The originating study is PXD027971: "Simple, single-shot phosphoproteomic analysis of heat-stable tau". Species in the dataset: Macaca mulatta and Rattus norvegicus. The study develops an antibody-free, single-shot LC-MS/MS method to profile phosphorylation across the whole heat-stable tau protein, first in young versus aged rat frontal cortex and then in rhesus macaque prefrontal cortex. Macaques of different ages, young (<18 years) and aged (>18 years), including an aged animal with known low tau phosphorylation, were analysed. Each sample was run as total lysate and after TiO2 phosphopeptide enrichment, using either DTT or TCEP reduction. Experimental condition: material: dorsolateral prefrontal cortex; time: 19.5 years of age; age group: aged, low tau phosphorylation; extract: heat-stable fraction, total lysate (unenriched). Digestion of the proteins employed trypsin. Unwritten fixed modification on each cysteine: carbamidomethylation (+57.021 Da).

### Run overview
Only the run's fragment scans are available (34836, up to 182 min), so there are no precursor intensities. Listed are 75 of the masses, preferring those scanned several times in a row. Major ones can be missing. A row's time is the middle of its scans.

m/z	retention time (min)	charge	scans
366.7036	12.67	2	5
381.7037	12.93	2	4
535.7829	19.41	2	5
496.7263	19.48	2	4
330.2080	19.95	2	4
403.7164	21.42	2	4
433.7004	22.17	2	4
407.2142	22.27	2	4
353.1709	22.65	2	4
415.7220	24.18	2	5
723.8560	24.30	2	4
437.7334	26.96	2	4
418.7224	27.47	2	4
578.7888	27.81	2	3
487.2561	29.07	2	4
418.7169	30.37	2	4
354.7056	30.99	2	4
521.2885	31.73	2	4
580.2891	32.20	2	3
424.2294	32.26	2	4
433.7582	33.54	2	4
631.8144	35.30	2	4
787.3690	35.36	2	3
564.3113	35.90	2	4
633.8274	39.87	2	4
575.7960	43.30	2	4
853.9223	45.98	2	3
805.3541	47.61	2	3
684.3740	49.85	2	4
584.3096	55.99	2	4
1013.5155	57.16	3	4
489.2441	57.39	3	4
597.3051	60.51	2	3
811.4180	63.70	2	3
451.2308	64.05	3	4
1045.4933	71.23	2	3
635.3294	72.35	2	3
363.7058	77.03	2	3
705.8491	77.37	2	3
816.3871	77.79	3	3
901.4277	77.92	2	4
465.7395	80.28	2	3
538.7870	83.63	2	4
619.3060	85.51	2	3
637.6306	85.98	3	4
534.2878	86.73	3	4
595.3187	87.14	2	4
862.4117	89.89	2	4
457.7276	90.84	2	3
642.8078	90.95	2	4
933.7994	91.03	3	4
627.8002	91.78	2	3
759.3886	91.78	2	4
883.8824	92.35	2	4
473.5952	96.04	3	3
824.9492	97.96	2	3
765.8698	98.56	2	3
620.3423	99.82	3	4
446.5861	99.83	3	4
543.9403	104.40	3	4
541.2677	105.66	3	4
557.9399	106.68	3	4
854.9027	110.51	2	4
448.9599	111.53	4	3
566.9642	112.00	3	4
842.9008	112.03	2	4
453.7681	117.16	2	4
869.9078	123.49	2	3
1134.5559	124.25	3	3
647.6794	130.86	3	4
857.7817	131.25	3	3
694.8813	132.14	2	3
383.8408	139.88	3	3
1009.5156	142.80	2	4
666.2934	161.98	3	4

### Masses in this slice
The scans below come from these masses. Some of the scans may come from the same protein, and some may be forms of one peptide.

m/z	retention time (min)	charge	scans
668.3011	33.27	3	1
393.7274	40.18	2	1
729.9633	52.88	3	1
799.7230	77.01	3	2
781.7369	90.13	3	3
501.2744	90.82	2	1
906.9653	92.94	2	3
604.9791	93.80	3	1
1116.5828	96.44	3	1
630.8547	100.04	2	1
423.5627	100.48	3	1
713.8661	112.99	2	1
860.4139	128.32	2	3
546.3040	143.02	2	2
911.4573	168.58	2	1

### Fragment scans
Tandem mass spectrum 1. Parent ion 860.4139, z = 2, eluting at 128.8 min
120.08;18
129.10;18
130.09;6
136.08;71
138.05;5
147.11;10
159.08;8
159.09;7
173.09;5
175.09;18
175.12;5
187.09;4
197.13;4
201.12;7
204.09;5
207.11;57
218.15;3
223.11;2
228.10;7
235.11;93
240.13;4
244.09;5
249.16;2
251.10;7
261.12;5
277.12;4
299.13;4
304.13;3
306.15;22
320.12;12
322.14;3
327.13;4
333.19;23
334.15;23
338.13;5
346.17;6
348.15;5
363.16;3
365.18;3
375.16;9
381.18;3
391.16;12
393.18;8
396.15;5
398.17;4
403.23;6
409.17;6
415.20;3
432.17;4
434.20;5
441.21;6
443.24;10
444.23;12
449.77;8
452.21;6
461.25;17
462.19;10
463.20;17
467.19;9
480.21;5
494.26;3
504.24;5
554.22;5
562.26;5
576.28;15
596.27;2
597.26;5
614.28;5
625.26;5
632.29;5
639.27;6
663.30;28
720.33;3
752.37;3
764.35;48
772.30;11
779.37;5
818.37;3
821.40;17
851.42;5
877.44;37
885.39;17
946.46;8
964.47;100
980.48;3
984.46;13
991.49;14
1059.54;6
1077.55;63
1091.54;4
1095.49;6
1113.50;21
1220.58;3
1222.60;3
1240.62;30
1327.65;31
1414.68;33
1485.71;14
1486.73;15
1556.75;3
Possible identities:
  YAASSYLSLTSDQWK (99%)
Source protein: Ig-like domain-containing protein (F6QQP0)
Fragment ions:
y(1) 147.11
y(2) 333.19
y(3) 461.25
y(4) 576.28
y(5) 663.30
y(6) 764.35
y(7) 877.44
y(8) 964.47
y(9) 1077.55
y(10) 1240.62
y(11) 1327.65
y(12) 1414.68
y(13) 1485.71
y(14) 1556.75
b(2) 235.11
b(3) 306.15
b(4) 393.18
b(5) 480.21
y(1)-H2O 129.10
y(1)-NH3 130.09
y(3)-H2O 443.24
y(8)-H2O 946.46
y(9)-H2O 1059.54
y(10)-H2O 1222.60
b(4)-H2O 375.16
b(5)-H2O 462.19
b(6)-H2O 625.26
a(2) 207.11
a(4) 365.18
a(5) 452.21
int(AS) 159.08
int(LS) 201.12
int(SY-CO) 223.11
int(DQ) 244.09
int(SY) 251.10
int(SSY-H2O) 320.12
int(SSY) 338.13
int(ASSY) 409.17
int(TSDQ) 432.17
imm. Y 136.08
imm. W 159.09

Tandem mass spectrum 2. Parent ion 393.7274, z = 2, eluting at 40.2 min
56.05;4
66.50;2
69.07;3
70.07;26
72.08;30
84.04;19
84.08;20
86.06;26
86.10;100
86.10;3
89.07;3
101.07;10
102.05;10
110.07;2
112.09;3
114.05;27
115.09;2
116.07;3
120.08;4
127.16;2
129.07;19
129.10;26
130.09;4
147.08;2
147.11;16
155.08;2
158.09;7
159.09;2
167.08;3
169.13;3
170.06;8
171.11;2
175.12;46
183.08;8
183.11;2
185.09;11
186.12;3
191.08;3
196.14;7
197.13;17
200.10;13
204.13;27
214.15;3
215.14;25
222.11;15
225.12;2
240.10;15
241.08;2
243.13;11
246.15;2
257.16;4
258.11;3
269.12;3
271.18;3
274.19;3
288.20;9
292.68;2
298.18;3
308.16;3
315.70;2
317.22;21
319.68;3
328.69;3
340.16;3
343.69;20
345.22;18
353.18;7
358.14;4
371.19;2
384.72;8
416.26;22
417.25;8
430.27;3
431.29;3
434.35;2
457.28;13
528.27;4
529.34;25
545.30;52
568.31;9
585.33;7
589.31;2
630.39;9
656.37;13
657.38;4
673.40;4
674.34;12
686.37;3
Possible identities:
  EQLAAVR (70%)
Fragment ions:
y(1) 175.12
y(2) 274.19
y(3) 345.22
y(4) 416.26
y(5) 529.34
b(2) 258.11
b(3) 371.19
y(1)-NH3 158.09
y(2)-NH3 257.16
b(2)-H2O 240.10
b(2)-NH3 241.08
b(3)-H2O 353.18
a(1) 102.05
p-H2O²⁺ 384.72
imm. V 72.08
imm. E-H2O 84.04
imm. L/I 86.10
imm. Q 101.07
imm. R-NH3 112.09

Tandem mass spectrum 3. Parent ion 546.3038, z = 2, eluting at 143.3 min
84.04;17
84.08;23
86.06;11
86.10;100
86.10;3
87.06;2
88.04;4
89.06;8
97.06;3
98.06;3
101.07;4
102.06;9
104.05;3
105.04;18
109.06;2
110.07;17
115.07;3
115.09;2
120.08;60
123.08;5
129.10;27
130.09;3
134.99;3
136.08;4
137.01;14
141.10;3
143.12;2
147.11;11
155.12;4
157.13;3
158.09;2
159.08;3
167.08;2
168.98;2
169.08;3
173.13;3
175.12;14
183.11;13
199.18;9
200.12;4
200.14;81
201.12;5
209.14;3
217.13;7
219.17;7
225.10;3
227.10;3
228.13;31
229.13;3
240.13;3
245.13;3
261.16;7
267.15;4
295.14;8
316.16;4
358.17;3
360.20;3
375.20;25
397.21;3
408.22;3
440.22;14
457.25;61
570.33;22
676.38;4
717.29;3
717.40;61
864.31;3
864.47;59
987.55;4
Possible identities:
  NLFFLPGGAR (99%)
Source protein: Sulfhydryl oxidase (GFER, A0A5F8AKU0)
Fragment ions:
y(1) 175.12
y(4) 360.20
y(5) 457.25
y(5)²⁺ 229.13
y(6) 570.33
y(7) 717.40
y(8) 864.47
b(2) 228.13
b(3) 375.20
y(1)-NH3 158.09
y(5)-NH3 440.22
b(3)-NH3 358.17
a(1) 87.06
a(2) 200.14
int(LF) 261.16
int(FF-CO) 267.15
int(FF) 295.14
imm. L/I 86.10
imm. F 120.08

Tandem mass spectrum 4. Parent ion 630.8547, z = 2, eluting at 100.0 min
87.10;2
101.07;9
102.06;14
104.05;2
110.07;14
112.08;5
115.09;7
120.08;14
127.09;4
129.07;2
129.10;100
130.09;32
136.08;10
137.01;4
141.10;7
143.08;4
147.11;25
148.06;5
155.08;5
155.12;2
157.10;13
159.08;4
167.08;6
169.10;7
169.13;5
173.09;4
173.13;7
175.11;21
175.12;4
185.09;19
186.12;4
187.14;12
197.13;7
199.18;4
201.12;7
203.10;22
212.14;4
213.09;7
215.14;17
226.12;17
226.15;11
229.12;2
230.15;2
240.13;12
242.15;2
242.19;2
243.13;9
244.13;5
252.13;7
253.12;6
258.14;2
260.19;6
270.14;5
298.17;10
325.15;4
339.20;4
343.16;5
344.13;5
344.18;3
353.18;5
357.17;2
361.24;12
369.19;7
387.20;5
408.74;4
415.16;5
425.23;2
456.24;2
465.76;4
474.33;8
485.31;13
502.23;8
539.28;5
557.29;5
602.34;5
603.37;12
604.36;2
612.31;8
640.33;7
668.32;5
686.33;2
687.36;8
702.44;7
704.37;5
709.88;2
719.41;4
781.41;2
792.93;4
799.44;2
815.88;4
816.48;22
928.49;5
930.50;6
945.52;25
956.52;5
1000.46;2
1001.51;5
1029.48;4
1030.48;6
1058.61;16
Possible identities:
  TTIENVEITIK (99%)
Source protein: Gamma-adducin isoform b (ADD3, H9EUT6)
Fragment ions:
y(1) 147.11
y(2) 260.19
y(3) 361.24
y(4) 474.33
y(5) 603.37
y(6) 702.44
y(7) 816.48
y(8) 945.52
y(9) 1058.61
b(2) 203.10
b(9) 1001.51
y(1)-H2O 129.10
y(1)-NH3 130.09
y(2)-H2O 242.19
y(8)-NH3 928.49
b(2)-H2O 185.09
b(3)-H2O 298.17
b(6)-H2O 640.33
a(2) 175.11
int(ENV-H2O) 325.15
int(ENV) 343.16
int(TIE) 344.18
int(IEN) 357.17
int(IENV) 456.24
imm. E 102.06

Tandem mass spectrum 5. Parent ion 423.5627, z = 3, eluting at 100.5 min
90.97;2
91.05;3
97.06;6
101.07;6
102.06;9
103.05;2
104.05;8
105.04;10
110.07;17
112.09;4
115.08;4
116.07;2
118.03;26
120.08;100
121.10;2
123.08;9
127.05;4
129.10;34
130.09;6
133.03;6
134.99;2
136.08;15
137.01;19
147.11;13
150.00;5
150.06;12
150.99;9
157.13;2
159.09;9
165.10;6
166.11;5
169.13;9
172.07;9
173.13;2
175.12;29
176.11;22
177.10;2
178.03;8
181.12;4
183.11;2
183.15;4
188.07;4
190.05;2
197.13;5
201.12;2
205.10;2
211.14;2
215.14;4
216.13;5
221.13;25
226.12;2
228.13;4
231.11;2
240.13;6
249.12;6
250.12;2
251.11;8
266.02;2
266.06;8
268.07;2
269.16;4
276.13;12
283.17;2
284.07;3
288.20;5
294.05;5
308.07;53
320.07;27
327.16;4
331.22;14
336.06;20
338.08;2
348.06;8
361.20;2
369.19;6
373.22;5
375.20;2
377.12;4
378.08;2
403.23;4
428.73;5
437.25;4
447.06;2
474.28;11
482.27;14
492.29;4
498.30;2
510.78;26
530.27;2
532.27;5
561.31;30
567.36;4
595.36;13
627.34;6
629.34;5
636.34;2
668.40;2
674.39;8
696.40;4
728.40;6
Possible identities:
  FTFQVVTDRR (99%)
Source protein: Interferon-induced, double-stranded RNA-activated protein kinase (EIF2AK2, A0A1D5QPP2)
Fragment ions:
y(1) 175.12
y(2) 331.22
y(2)²⁺ 166.11
y(6)²⁺ 373.22
y(7)²⁺ 437.25
y(8)²⁺ 510.78
y(9)²⁺ 561.31
b(2) 249.12
y(4)-NH3 530.27
y(5)-NH3 629.34
y(6)-NH3 728.40
y(7)-NH3²⁺ 428.73
b(2)-H2O 231.11
a(2) 221.13
int(FQV) 375.20
imm. Q 101.07
imm. R-NH3 112.09
imm. F 120.08

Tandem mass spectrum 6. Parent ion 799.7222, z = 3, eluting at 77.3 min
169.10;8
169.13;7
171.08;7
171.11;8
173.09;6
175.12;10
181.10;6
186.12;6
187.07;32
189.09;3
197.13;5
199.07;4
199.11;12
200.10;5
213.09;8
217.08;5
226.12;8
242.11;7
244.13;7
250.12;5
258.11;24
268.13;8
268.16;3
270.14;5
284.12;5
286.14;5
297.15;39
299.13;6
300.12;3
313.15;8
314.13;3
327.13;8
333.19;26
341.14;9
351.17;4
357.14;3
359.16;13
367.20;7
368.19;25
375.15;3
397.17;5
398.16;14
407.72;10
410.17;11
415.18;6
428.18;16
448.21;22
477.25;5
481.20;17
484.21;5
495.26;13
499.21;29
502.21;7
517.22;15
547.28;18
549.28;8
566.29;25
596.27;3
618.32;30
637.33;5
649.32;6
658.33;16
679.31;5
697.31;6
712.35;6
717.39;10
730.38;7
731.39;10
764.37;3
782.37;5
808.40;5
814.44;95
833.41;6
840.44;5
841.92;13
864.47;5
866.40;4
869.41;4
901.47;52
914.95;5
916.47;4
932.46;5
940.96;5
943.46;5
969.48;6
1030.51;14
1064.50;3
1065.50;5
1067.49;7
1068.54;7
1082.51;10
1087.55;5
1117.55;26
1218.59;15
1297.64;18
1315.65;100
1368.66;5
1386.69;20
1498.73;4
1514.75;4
Possible identities:
  DAATSAPTPAQAPTSESPVAVDASR (99%)
Source protein: Sulfhydryl oxidase (GFER, A0A5F8AKU0)
Fragment ions:
y(1) 175.12
y(3) 333.19
y(4) 448.21
y(5) 547.28
y(6) 618.32
y(7) 717.39
y(8) 814.44
y(8)²⁺ 407.72
y(9) 901.47
y(10) 1030.51
y(11) 1117.55
y(12) 1218.59
y(13) 1315.65
y(13)²⁺ 658.33
y(14) 1386.69
y(15) 1514.75
y(17)²⁺ 841.92
y(19)²⁺ 940.96
b(2) 187.07
b(3) 258.11
b(4) 359.16
b(6) 517.22
b(12) 1082.51
y(13)-H2O 1297.64
y(13)-H2O²⁺ 649.32
y(14)-H2O 1368.66
y(17)-NH3²⁺ 833.41
y(19)-NH3²⁺ 932.46
b(4)-H2O 341.14
b(5)-H2O 428.18
b(6)-H2O 499.21
b(7)-H2O 596.27
b(8)-H2O 697.31
b(12)-H2O 1064.50
int(AP) 169.10
int(PV-CO) 169.13
int(TS-H2O) 171.08
int(VA) 171.11
int(AT) 173.09
int(PT-H2O) 181.10
int(TS) 189.09
int(PV) 197.13
int(SE-H2O) 199.07
int(PT) 199.11
int(AQ) 200.10
int(SE) 217.08
int(AAT-H2O) 226.12
int(AAT) 244.13
int(PTS-H2O) 268.13
int(PVA) 268.16
int(APT) 270.14
int(PTS) 286.14
int(PAQ) 297.15
int(ESP) 314.13
int(APTP) 367.20
int(PAQA) 368.19
int(PTSE) 415.18
int(PTPAQ) 495.26
int(PTSES) 502.21
int(PTPAQA) 566.29

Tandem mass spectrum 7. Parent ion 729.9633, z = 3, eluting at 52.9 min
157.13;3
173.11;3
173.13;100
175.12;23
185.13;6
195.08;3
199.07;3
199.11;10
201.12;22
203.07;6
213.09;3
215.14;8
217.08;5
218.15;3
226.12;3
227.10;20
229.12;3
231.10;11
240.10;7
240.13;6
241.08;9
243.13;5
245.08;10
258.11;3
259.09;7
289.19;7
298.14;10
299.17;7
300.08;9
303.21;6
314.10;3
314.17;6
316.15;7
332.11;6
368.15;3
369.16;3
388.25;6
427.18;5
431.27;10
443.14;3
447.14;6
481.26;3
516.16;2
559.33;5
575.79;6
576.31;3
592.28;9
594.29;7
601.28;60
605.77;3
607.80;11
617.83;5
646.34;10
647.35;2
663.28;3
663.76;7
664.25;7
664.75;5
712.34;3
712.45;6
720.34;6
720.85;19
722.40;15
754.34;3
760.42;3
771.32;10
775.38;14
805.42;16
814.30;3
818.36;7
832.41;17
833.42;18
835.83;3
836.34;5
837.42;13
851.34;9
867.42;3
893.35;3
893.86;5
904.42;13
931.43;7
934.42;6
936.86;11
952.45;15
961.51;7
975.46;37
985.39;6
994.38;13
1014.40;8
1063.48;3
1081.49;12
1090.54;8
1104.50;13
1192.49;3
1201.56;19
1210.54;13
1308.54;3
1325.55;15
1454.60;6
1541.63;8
Possible identities:
  SLDSDESEDEEDDYQQKR (99%)
Source protein: PDGFA associated protein 1 (PDAP1, F7BKG0)
Fragment ions:
y(1) 175.12
y(2) 303.21
y(3) 431.27
y(4) 559.33
y(5) 722.40
y(6) 837.42
y(7) 952.45
y(8) 1081.49
y(9) 1210.54
y(9)²⁺ 605.77
y(10) 1325.55
y(10)²⁺ 663.28
y(11) 1454.60
y(12) 1541.63
y(12)²⁺ 771.32
y(13)²⁺ 835.83
y(14)²⁺ 893.35
y(15)²⁺ 936.86
y(16)²⁺ 994.38
b(2) 201.12
b(3) 316.15
y(7)-H2O 934.42
y(8)-H2O 1063.48
y(10)-NH3 1308.54
y(16)-H2O²⁺ 985.39
b(3)-H2O 298.14
a(2) 173.13
int(SDE-H2O) 314.10
int(SDE) 332.11
int(DSDE) 447.14

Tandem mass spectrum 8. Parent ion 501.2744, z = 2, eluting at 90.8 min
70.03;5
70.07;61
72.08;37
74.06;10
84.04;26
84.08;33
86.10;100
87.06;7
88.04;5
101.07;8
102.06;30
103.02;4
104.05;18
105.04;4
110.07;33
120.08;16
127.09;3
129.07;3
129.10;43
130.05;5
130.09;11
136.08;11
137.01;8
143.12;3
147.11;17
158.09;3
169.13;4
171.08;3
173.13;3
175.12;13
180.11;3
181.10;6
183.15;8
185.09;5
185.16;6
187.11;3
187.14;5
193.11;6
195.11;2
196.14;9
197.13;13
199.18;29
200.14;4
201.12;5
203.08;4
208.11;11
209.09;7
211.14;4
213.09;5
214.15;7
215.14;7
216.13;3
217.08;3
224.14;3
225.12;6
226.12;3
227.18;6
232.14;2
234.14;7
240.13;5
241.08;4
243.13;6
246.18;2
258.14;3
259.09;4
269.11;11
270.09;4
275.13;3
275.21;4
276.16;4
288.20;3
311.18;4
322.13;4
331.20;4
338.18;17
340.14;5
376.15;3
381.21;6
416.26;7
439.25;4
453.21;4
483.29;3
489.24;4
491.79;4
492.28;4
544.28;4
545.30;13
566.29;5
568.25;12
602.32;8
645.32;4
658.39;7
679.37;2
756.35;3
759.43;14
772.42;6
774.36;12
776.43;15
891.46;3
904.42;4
Possible identities:
  QPPLLDYR (99%)
Source protein: Membrane-associated guanylate kinase, WW and PDZ domain-containing protein 2 (MAGI2, A0A1D5QV36)
Fragment ions:
y(1) 175.12
y(2) 338.18
y(3) 453.21
y(4) 566.29
y(5) 679.37
y(6) 776.43
b(2) 226.12
y(1)-NH3 158.09
b(2)-H2O 208.11
b(2)-NH3 209.09
a(1) 101.07
int(PLLD) 439.25
int(PLLDY) 602.32
imm. P 70.07
imm. Q-NH3 84.04
imm. L/I 86.10
imm. D 88.04
imm. Y 136.08
Probably co-isolated: QLTLEQLR [z=2] - y(2) 288.20, y(3) 416.26, y(4) 545.30, y(5) 658.39, y(6) 759.43

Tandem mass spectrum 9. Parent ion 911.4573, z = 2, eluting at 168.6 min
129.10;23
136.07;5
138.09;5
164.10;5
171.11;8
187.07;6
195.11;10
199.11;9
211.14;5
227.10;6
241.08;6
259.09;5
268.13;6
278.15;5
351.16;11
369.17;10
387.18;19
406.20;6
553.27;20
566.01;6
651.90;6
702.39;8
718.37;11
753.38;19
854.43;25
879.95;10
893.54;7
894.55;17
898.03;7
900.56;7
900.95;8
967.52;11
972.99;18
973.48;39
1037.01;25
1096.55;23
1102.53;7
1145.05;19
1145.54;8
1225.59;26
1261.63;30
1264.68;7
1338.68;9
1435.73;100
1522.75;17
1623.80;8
Possible identities:
  TPTSPLEELTSLFSSGR (90%)
Source protein: Neuronal tyrosine-phosphorylated phosphoinositide-3-kinase adaptor 2 (NYAP2, A0A1D5QY88)
Fragment ions:
y(4) 406.20
y(5) 553.27
y(7) 753.38
y(8) 854.43
y(9) 967.52
y(10) 1096.55
y(11) 1225.59
y(12) 1338.68
y(13) 1435.73
y(13)²⁺ 718.37
y(14) 1522.75
y(15) 1623.80
b(2) 199.11
b(4) 387.18
b(4)-H2O 369.17
a(2) 171.11
int(PL) 211.14
int(EE-H2O) 241.08
int(EE) 259.09

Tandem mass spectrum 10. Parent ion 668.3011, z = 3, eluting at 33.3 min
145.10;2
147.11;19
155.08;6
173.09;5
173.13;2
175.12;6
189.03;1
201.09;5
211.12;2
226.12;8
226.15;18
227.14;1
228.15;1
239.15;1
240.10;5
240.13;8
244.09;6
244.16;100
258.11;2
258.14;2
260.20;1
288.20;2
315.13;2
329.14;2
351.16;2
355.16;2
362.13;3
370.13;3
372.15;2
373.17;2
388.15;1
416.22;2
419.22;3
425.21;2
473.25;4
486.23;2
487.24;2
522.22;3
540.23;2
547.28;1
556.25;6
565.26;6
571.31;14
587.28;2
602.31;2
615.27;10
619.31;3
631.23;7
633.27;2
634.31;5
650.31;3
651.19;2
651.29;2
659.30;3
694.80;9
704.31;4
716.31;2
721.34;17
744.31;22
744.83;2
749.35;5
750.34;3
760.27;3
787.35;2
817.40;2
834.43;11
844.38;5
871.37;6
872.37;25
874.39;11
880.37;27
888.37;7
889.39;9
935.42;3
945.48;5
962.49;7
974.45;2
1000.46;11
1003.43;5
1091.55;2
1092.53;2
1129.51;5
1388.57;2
Possible identities:
  AREEEEQKESGDGAAGDPK (99%)
Source protein: PDGFA associated protein 1 (PDAP1, F7BKG0)
Fragment ions:
y(1) 147.11
y(2) 244.16
y(4) 416.22
y(9) 787.35
y(10) 874.39
y(11) 1003.43
b(2) 228.15
b(4) 486.23
b(5) 615.27
b(6) 744.31
b(7) 872.37
b(8) 1000.46
b(9) 1129.51
b(9)²⁺ 565.26
b(12) 1388.57
b(12)²⁺ 694.80
b(17)²⁺ 880.37
y(2)-H2O 226.15
y(2)-NH3 227.14
b(2)-NH3 211.12
b(9)-H2O²⁺ 556.25
b(17)-H2O²⁺ 871.37
a(5) 587.28
a(6) 716.31
a(7) 844.38
int(EQ-H2O) 240.10
int(KE-H2O) 240.13
int(DGA) 244.09
int(EQ) 258.11
int(KE) 258.14
int(DGAA) 315.13

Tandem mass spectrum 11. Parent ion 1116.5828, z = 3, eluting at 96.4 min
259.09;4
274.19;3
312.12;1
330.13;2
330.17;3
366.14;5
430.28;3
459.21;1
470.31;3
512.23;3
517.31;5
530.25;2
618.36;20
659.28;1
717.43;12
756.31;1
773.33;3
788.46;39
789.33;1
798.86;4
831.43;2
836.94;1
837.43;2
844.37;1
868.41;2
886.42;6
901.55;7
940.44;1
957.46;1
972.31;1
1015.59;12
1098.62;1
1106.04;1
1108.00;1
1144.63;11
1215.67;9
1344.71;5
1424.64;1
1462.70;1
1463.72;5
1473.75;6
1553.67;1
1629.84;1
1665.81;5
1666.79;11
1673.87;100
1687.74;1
Possible identities: no confident match

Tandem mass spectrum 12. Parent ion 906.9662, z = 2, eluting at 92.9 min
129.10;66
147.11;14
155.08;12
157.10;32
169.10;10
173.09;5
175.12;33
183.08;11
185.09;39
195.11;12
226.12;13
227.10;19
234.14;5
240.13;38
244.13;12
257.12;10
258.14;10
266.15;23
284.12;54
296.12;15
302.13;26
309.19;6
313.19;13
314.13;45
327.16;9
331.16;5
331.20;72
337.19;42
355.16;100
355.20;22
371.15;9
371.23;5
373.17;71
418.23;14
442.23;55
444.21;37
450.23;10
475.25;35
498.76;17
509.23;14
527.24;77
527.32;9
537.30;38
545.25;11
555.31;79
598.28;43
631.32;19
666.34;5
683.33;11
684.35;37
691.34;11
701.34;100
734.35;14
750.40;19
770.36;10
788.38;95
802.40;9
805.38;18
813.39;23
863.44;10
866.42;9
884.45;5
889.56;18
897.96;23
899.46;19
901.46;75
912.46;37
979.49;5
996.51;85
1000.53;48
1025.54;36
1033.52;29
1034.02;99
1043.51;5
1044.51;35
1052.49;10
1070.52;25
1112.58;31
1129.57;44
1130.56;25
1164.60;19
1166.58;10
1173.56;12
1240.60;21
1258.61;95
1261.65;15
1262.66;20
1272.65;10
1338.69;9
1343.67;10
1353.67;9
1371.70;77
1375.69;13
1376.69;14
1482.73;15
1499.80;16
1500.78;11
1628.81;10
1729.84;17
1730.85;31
Possible identities:
  SPEKIEEVLSPEGSPSK (99%)
Source protein: Gamma-adducin isoform b (ADD3, H9EUT6)
Fragment ions:
y(1) 147.11
y(2) 234.14
y(3) 331.20
y(4) 418.23
y(5) 475.25
y(7) 701.34
y(8) 788.38
y(9) 901.46
y(10) 1000.53
y(11) 1129.57
y(12) 1258.61
y(13) 1371.70
y(14) 1499.80
y(14)²⁺ 750.40
y(16)²⁺ 863.44
b(2) 185.09
b(3) 314.13
b(4) 442.23
b(5) 555.31
b(6) 684.35
b(7) 813.39
b(8) 912.46
b(9) 1025.54
b(10) 1112.58
b(14) 1482.73
y(1)-H2O 129.10
y(3)-H2O 313.19
y(7)-H2O 683.33
y(8)-H2O 770.36
y(12)-H2O 1240.60
y(13)-H2O 1353.67
b(3)-H2O 296.12
b(5)-H2O 537.30
b(6)-H2O 666.34
a(2) 157.10
a(5) 527.32
p-H2O²⁺ 897.96
int(PE) 227.10
int(EK-H2O) 240.13
int(EK) 258.14
int(PEG) 284.12
int(PEK-H2O) 337.19
int(PEK) 355.20
int(SPEG) 371.15
int(EKI) 371.23

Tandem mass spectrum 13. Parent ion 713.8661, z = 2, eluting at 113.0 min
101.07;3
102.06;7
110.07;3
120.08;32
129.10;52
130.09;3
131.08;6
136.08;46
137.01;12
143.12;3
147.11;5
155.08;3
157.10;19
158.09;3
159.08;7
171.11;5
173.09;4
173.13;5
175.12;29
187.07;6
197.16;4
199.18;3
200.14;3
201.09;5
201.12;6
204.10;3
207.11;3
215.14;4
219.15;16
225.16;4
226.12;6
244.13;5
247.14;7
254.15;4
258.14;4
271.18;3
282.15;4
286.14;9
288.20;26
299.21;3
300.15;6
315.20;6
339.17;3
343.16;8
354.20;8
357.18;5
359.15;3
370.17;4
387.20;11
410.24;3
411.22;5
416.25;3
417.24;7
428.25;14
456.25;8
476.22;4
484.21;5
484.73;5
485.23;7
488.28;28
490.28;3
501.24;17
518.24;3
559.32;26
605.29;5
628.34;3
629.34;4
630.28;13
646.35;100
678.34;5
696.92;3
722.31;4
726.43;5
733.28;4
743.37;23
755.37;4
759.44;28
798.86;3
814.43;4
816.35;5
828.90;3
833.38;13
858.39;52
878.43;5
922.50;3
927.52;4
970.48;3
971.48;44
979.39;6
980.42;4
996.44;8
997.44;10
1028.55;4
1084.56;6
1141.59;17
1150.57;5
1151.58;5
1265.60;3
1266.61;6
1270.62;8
Possible identities:
  GVEGLIDIENPN[Deamidated]R (95%)
Source protein: PDGFA associated protein 1 (PDAP1, F7BKG0)
Fragment ions:
y(1) 175.12
y(3) 387.20
y(4) 501.24
y(5) 630.28
y(6) 743.37
y(7) 858.39
y(8) 971.48
y(9) 1084.56
y(10) 1141.59
y(11) 1270.62
b(2) 157.10
b(3) 286.14
b(4) 343.16
b(5) 456.25
y(1)-NH3 158.09
y(3)-NH3 370.17
y(4)-NH3 484.21
a(2) 129.10
a(3) 258.14
a(5) 428.25
int(EGL-H2O) 282.15
int(EGL) 300.15
int(IEN-H2O) 339.17
int(IEN) 357.18
imm. E 102.06

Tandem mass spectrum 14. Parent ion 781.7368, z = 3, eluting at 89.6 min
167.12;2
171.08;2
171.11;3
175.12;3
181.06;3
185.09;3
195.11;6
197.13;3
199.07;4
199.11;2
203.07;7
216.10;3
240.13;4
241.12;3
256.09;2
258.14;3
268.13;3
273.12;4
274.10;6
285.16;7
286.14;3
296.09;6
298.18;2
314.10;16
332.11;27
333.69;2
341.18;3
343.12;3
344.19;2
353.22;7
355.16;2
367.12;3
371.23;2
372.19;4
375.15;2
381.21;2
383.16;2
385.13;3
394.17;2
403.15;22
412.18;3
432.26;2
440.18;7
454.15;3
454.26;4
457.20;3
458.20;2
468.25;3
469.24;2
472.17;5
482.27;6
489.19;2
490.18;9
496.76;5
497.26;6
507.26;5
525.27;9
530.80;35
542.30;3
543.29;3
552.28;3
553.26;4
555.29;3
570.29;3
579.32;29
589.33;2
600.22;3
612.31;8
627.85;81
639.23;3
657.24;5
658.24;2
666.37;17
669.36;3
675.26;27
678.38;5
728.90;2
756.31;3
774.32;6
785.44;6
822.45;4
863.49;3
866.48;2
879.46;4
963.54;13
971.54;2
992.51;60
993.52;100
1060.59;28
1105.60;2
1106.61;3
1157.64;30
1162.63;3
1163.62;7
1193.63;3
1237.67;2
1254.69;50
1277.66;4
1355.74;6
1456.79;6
Possible identities:
  [Acetyl]-SSDASQGVITTPPPPSIPHKER (99%)
Source protein: Gamma-adducin isoform b (ADD3, H9EUT6)
Fragment ions:
y(1) 175.12
y(3) 432.26
y(5) 666.37
y(5)²⁺ 333.69
y(7) 866.48
y(8) 963.54
y(8)²⁺ 482.27
y(9) 1060.59
y(9)²⁺ 530.80
y(10) 1157.64
y(10)²⁺ 579.32
y(11) 1254.69
y(11)²⁺ 627.85
y(12) 1355.74
y(12)²⁺ 678.38
y(13) 1456.79
y(13)²⁺ 728.90
y(14)²⁺ 785.44
y(16)²⁺ 863.49
b(3) 332.11
b(4) 403.15
b(5) 490.18
b(7) 675.26
b(8) 774.32
y(11)-NH3 1237.67
b(2)-H2O 199.07
b(3)-H2O 314.10
b(4)-H2O 385.13
b(5)-H2O 472.17
b(6)-H2O 600.22
b(7)-H2O 657.24
b(8)-H2O 756.31
a(4) 375.15
int(PP-CO) 167.12
int(TP-CO) 171.11
int(PS) 185.09
int(PP) 195.11
int(TP) 199.11
int(SD) 203.07
int(SQ) 216.10
int(KE-H2O) 240.13
int(SDA-H2O) 256.09
int(KE) 258.14
int(SQG) 273.12
int(SDA) 274.10
int(QGV) 285.16
int(PSI) 298.18
int(GVIT) 371.23
int(SQGV) 372.19
int(PPPPSI) 589.33

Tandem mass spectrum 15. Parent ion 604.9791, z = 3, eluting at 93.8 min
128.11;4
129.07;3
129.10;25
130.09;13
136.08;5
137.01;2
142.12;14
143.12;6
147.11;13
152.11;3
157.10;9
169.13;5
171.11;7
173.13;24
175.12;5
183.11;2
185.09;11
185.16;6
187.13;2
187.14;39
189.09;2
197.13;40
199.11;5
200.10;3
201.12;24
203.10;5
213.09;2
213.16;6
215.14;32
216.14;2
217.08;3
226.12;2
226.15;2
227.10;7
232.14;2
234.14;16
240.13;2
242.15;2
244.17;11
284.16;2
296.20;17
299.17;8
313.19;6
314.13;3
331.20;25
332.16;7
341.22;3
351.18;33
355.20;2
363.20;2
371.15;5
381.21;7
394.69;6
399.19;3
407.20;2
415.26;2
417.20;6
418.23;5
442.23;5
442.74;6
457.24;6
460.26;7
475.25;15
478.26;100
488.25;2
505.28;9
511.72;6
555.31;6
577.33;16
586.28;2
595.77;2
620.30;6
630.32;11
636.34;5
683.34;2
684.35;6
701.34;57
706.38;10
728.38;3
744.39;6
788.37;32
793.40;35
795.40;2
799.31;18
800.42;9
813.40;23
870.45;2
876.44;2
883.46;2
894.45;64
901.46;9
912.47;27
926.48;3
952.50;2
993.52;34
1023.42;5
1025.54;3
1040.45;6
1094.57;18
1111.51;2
Same neutral mass as scan 12, at another charge. The peaks in common include that scan's y(1), y(2), y(3), y(4), y(5), y(7), y(8) and y(9).
Possible identities:
  SPEKIEEVLSPEGSPSK (99%)
Source protein: Gamma-adducin isoform b (ADD3, H9EUT6)
Fragment ions:
y(1) 147.11
y(2) 234.14
y(3) 331.20
y(4) 418.23
y(5) 475.25
y(7) 701.34
y(7)²⁺ 351.18
y(8) 788.37
y(8)²⁺ 394.69
y(9) 901.46
b(2) 185.09
b(3) 314.13
b(4) 442.23
b(5) 555.31
b(6) 684.35
b(7) 813.40
b(7)²⁺ 407.20
b(8) 912.47
b(9) 1025.54
y(1)-H2O 129.10
y(1)-NH3 130.09
y(2)-H2O 216.14
y(3)-H2O 313.19
y(5)-H2O 457.24
y(6)-H2O 586.28
y(7)-H2O 683.34
y(9)-H2O 883.46
b(8)-H2O 894.45
b(10)-H2O 1094.57
a(2) 157.10
int(PEK) 355.20

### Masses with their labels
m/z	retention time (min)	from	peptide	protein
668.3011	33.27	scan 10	AREEEEQKESGDGAAGDPK	PDAP1
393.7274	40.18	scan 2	EQLAAVR (uncertain)	-
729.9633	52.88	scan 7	SLDSDESEDEEDDYQQKR	PDAP1
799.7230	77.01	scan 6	DAATSAPTPAQAPTSESPVAVDASR	GFER
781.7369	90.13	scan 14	[Acetyl]-SSDASQGVITTPPPPSIPHKER	ADD3
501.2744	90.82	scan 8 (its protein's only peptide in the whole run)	QPPLLDYR	MAGI2 (rests on one peptide)
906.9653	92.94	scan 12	SPEKIEEVLSPEGSPSK	ADD3
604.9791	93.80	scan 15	SPEKIEEVLSPEGSPSK	ADD3
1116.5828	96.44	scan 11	unknown	-
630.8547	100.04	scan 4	TTIENVEITIK	ADD3
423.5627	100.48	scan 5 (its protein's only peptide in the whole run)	FTFQVVTDRR	EIF2AK2 (rests on one peptide)
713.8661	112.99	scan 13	GVEGLIDIENPN[Deamidated]R	PDAP1
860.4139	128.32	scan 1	YAASSYLSLTSDQWK	Ig-like domain-containing protein (F6QQP0)
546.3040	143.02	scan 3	NLFFLPGGAR	GFER
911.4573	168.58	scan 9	TPTSPLEELTSLFSSGR	NYAP2

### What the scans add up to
- Scans 3 and 6: 2 peptides of Sulfhydryl oxidase (GFER, A0A5F8AKU0). These scans cover residues 14-23 and 43-67 of its 205 residues.
- Scans 4, 12, 14 and 15: 3 peptides of Gamma-adducin isoform b (ADD3, H9EUT6). These scans cover residues 2-23 and 621-648 of its 674 residues.
- Scans 7, 10 and 13: 3 peptides of PDGFA associated protein 1 (PDAP1, F7BKG0). These scans cover residues 44-62, 67-84 and 86-98 of its 191 residues.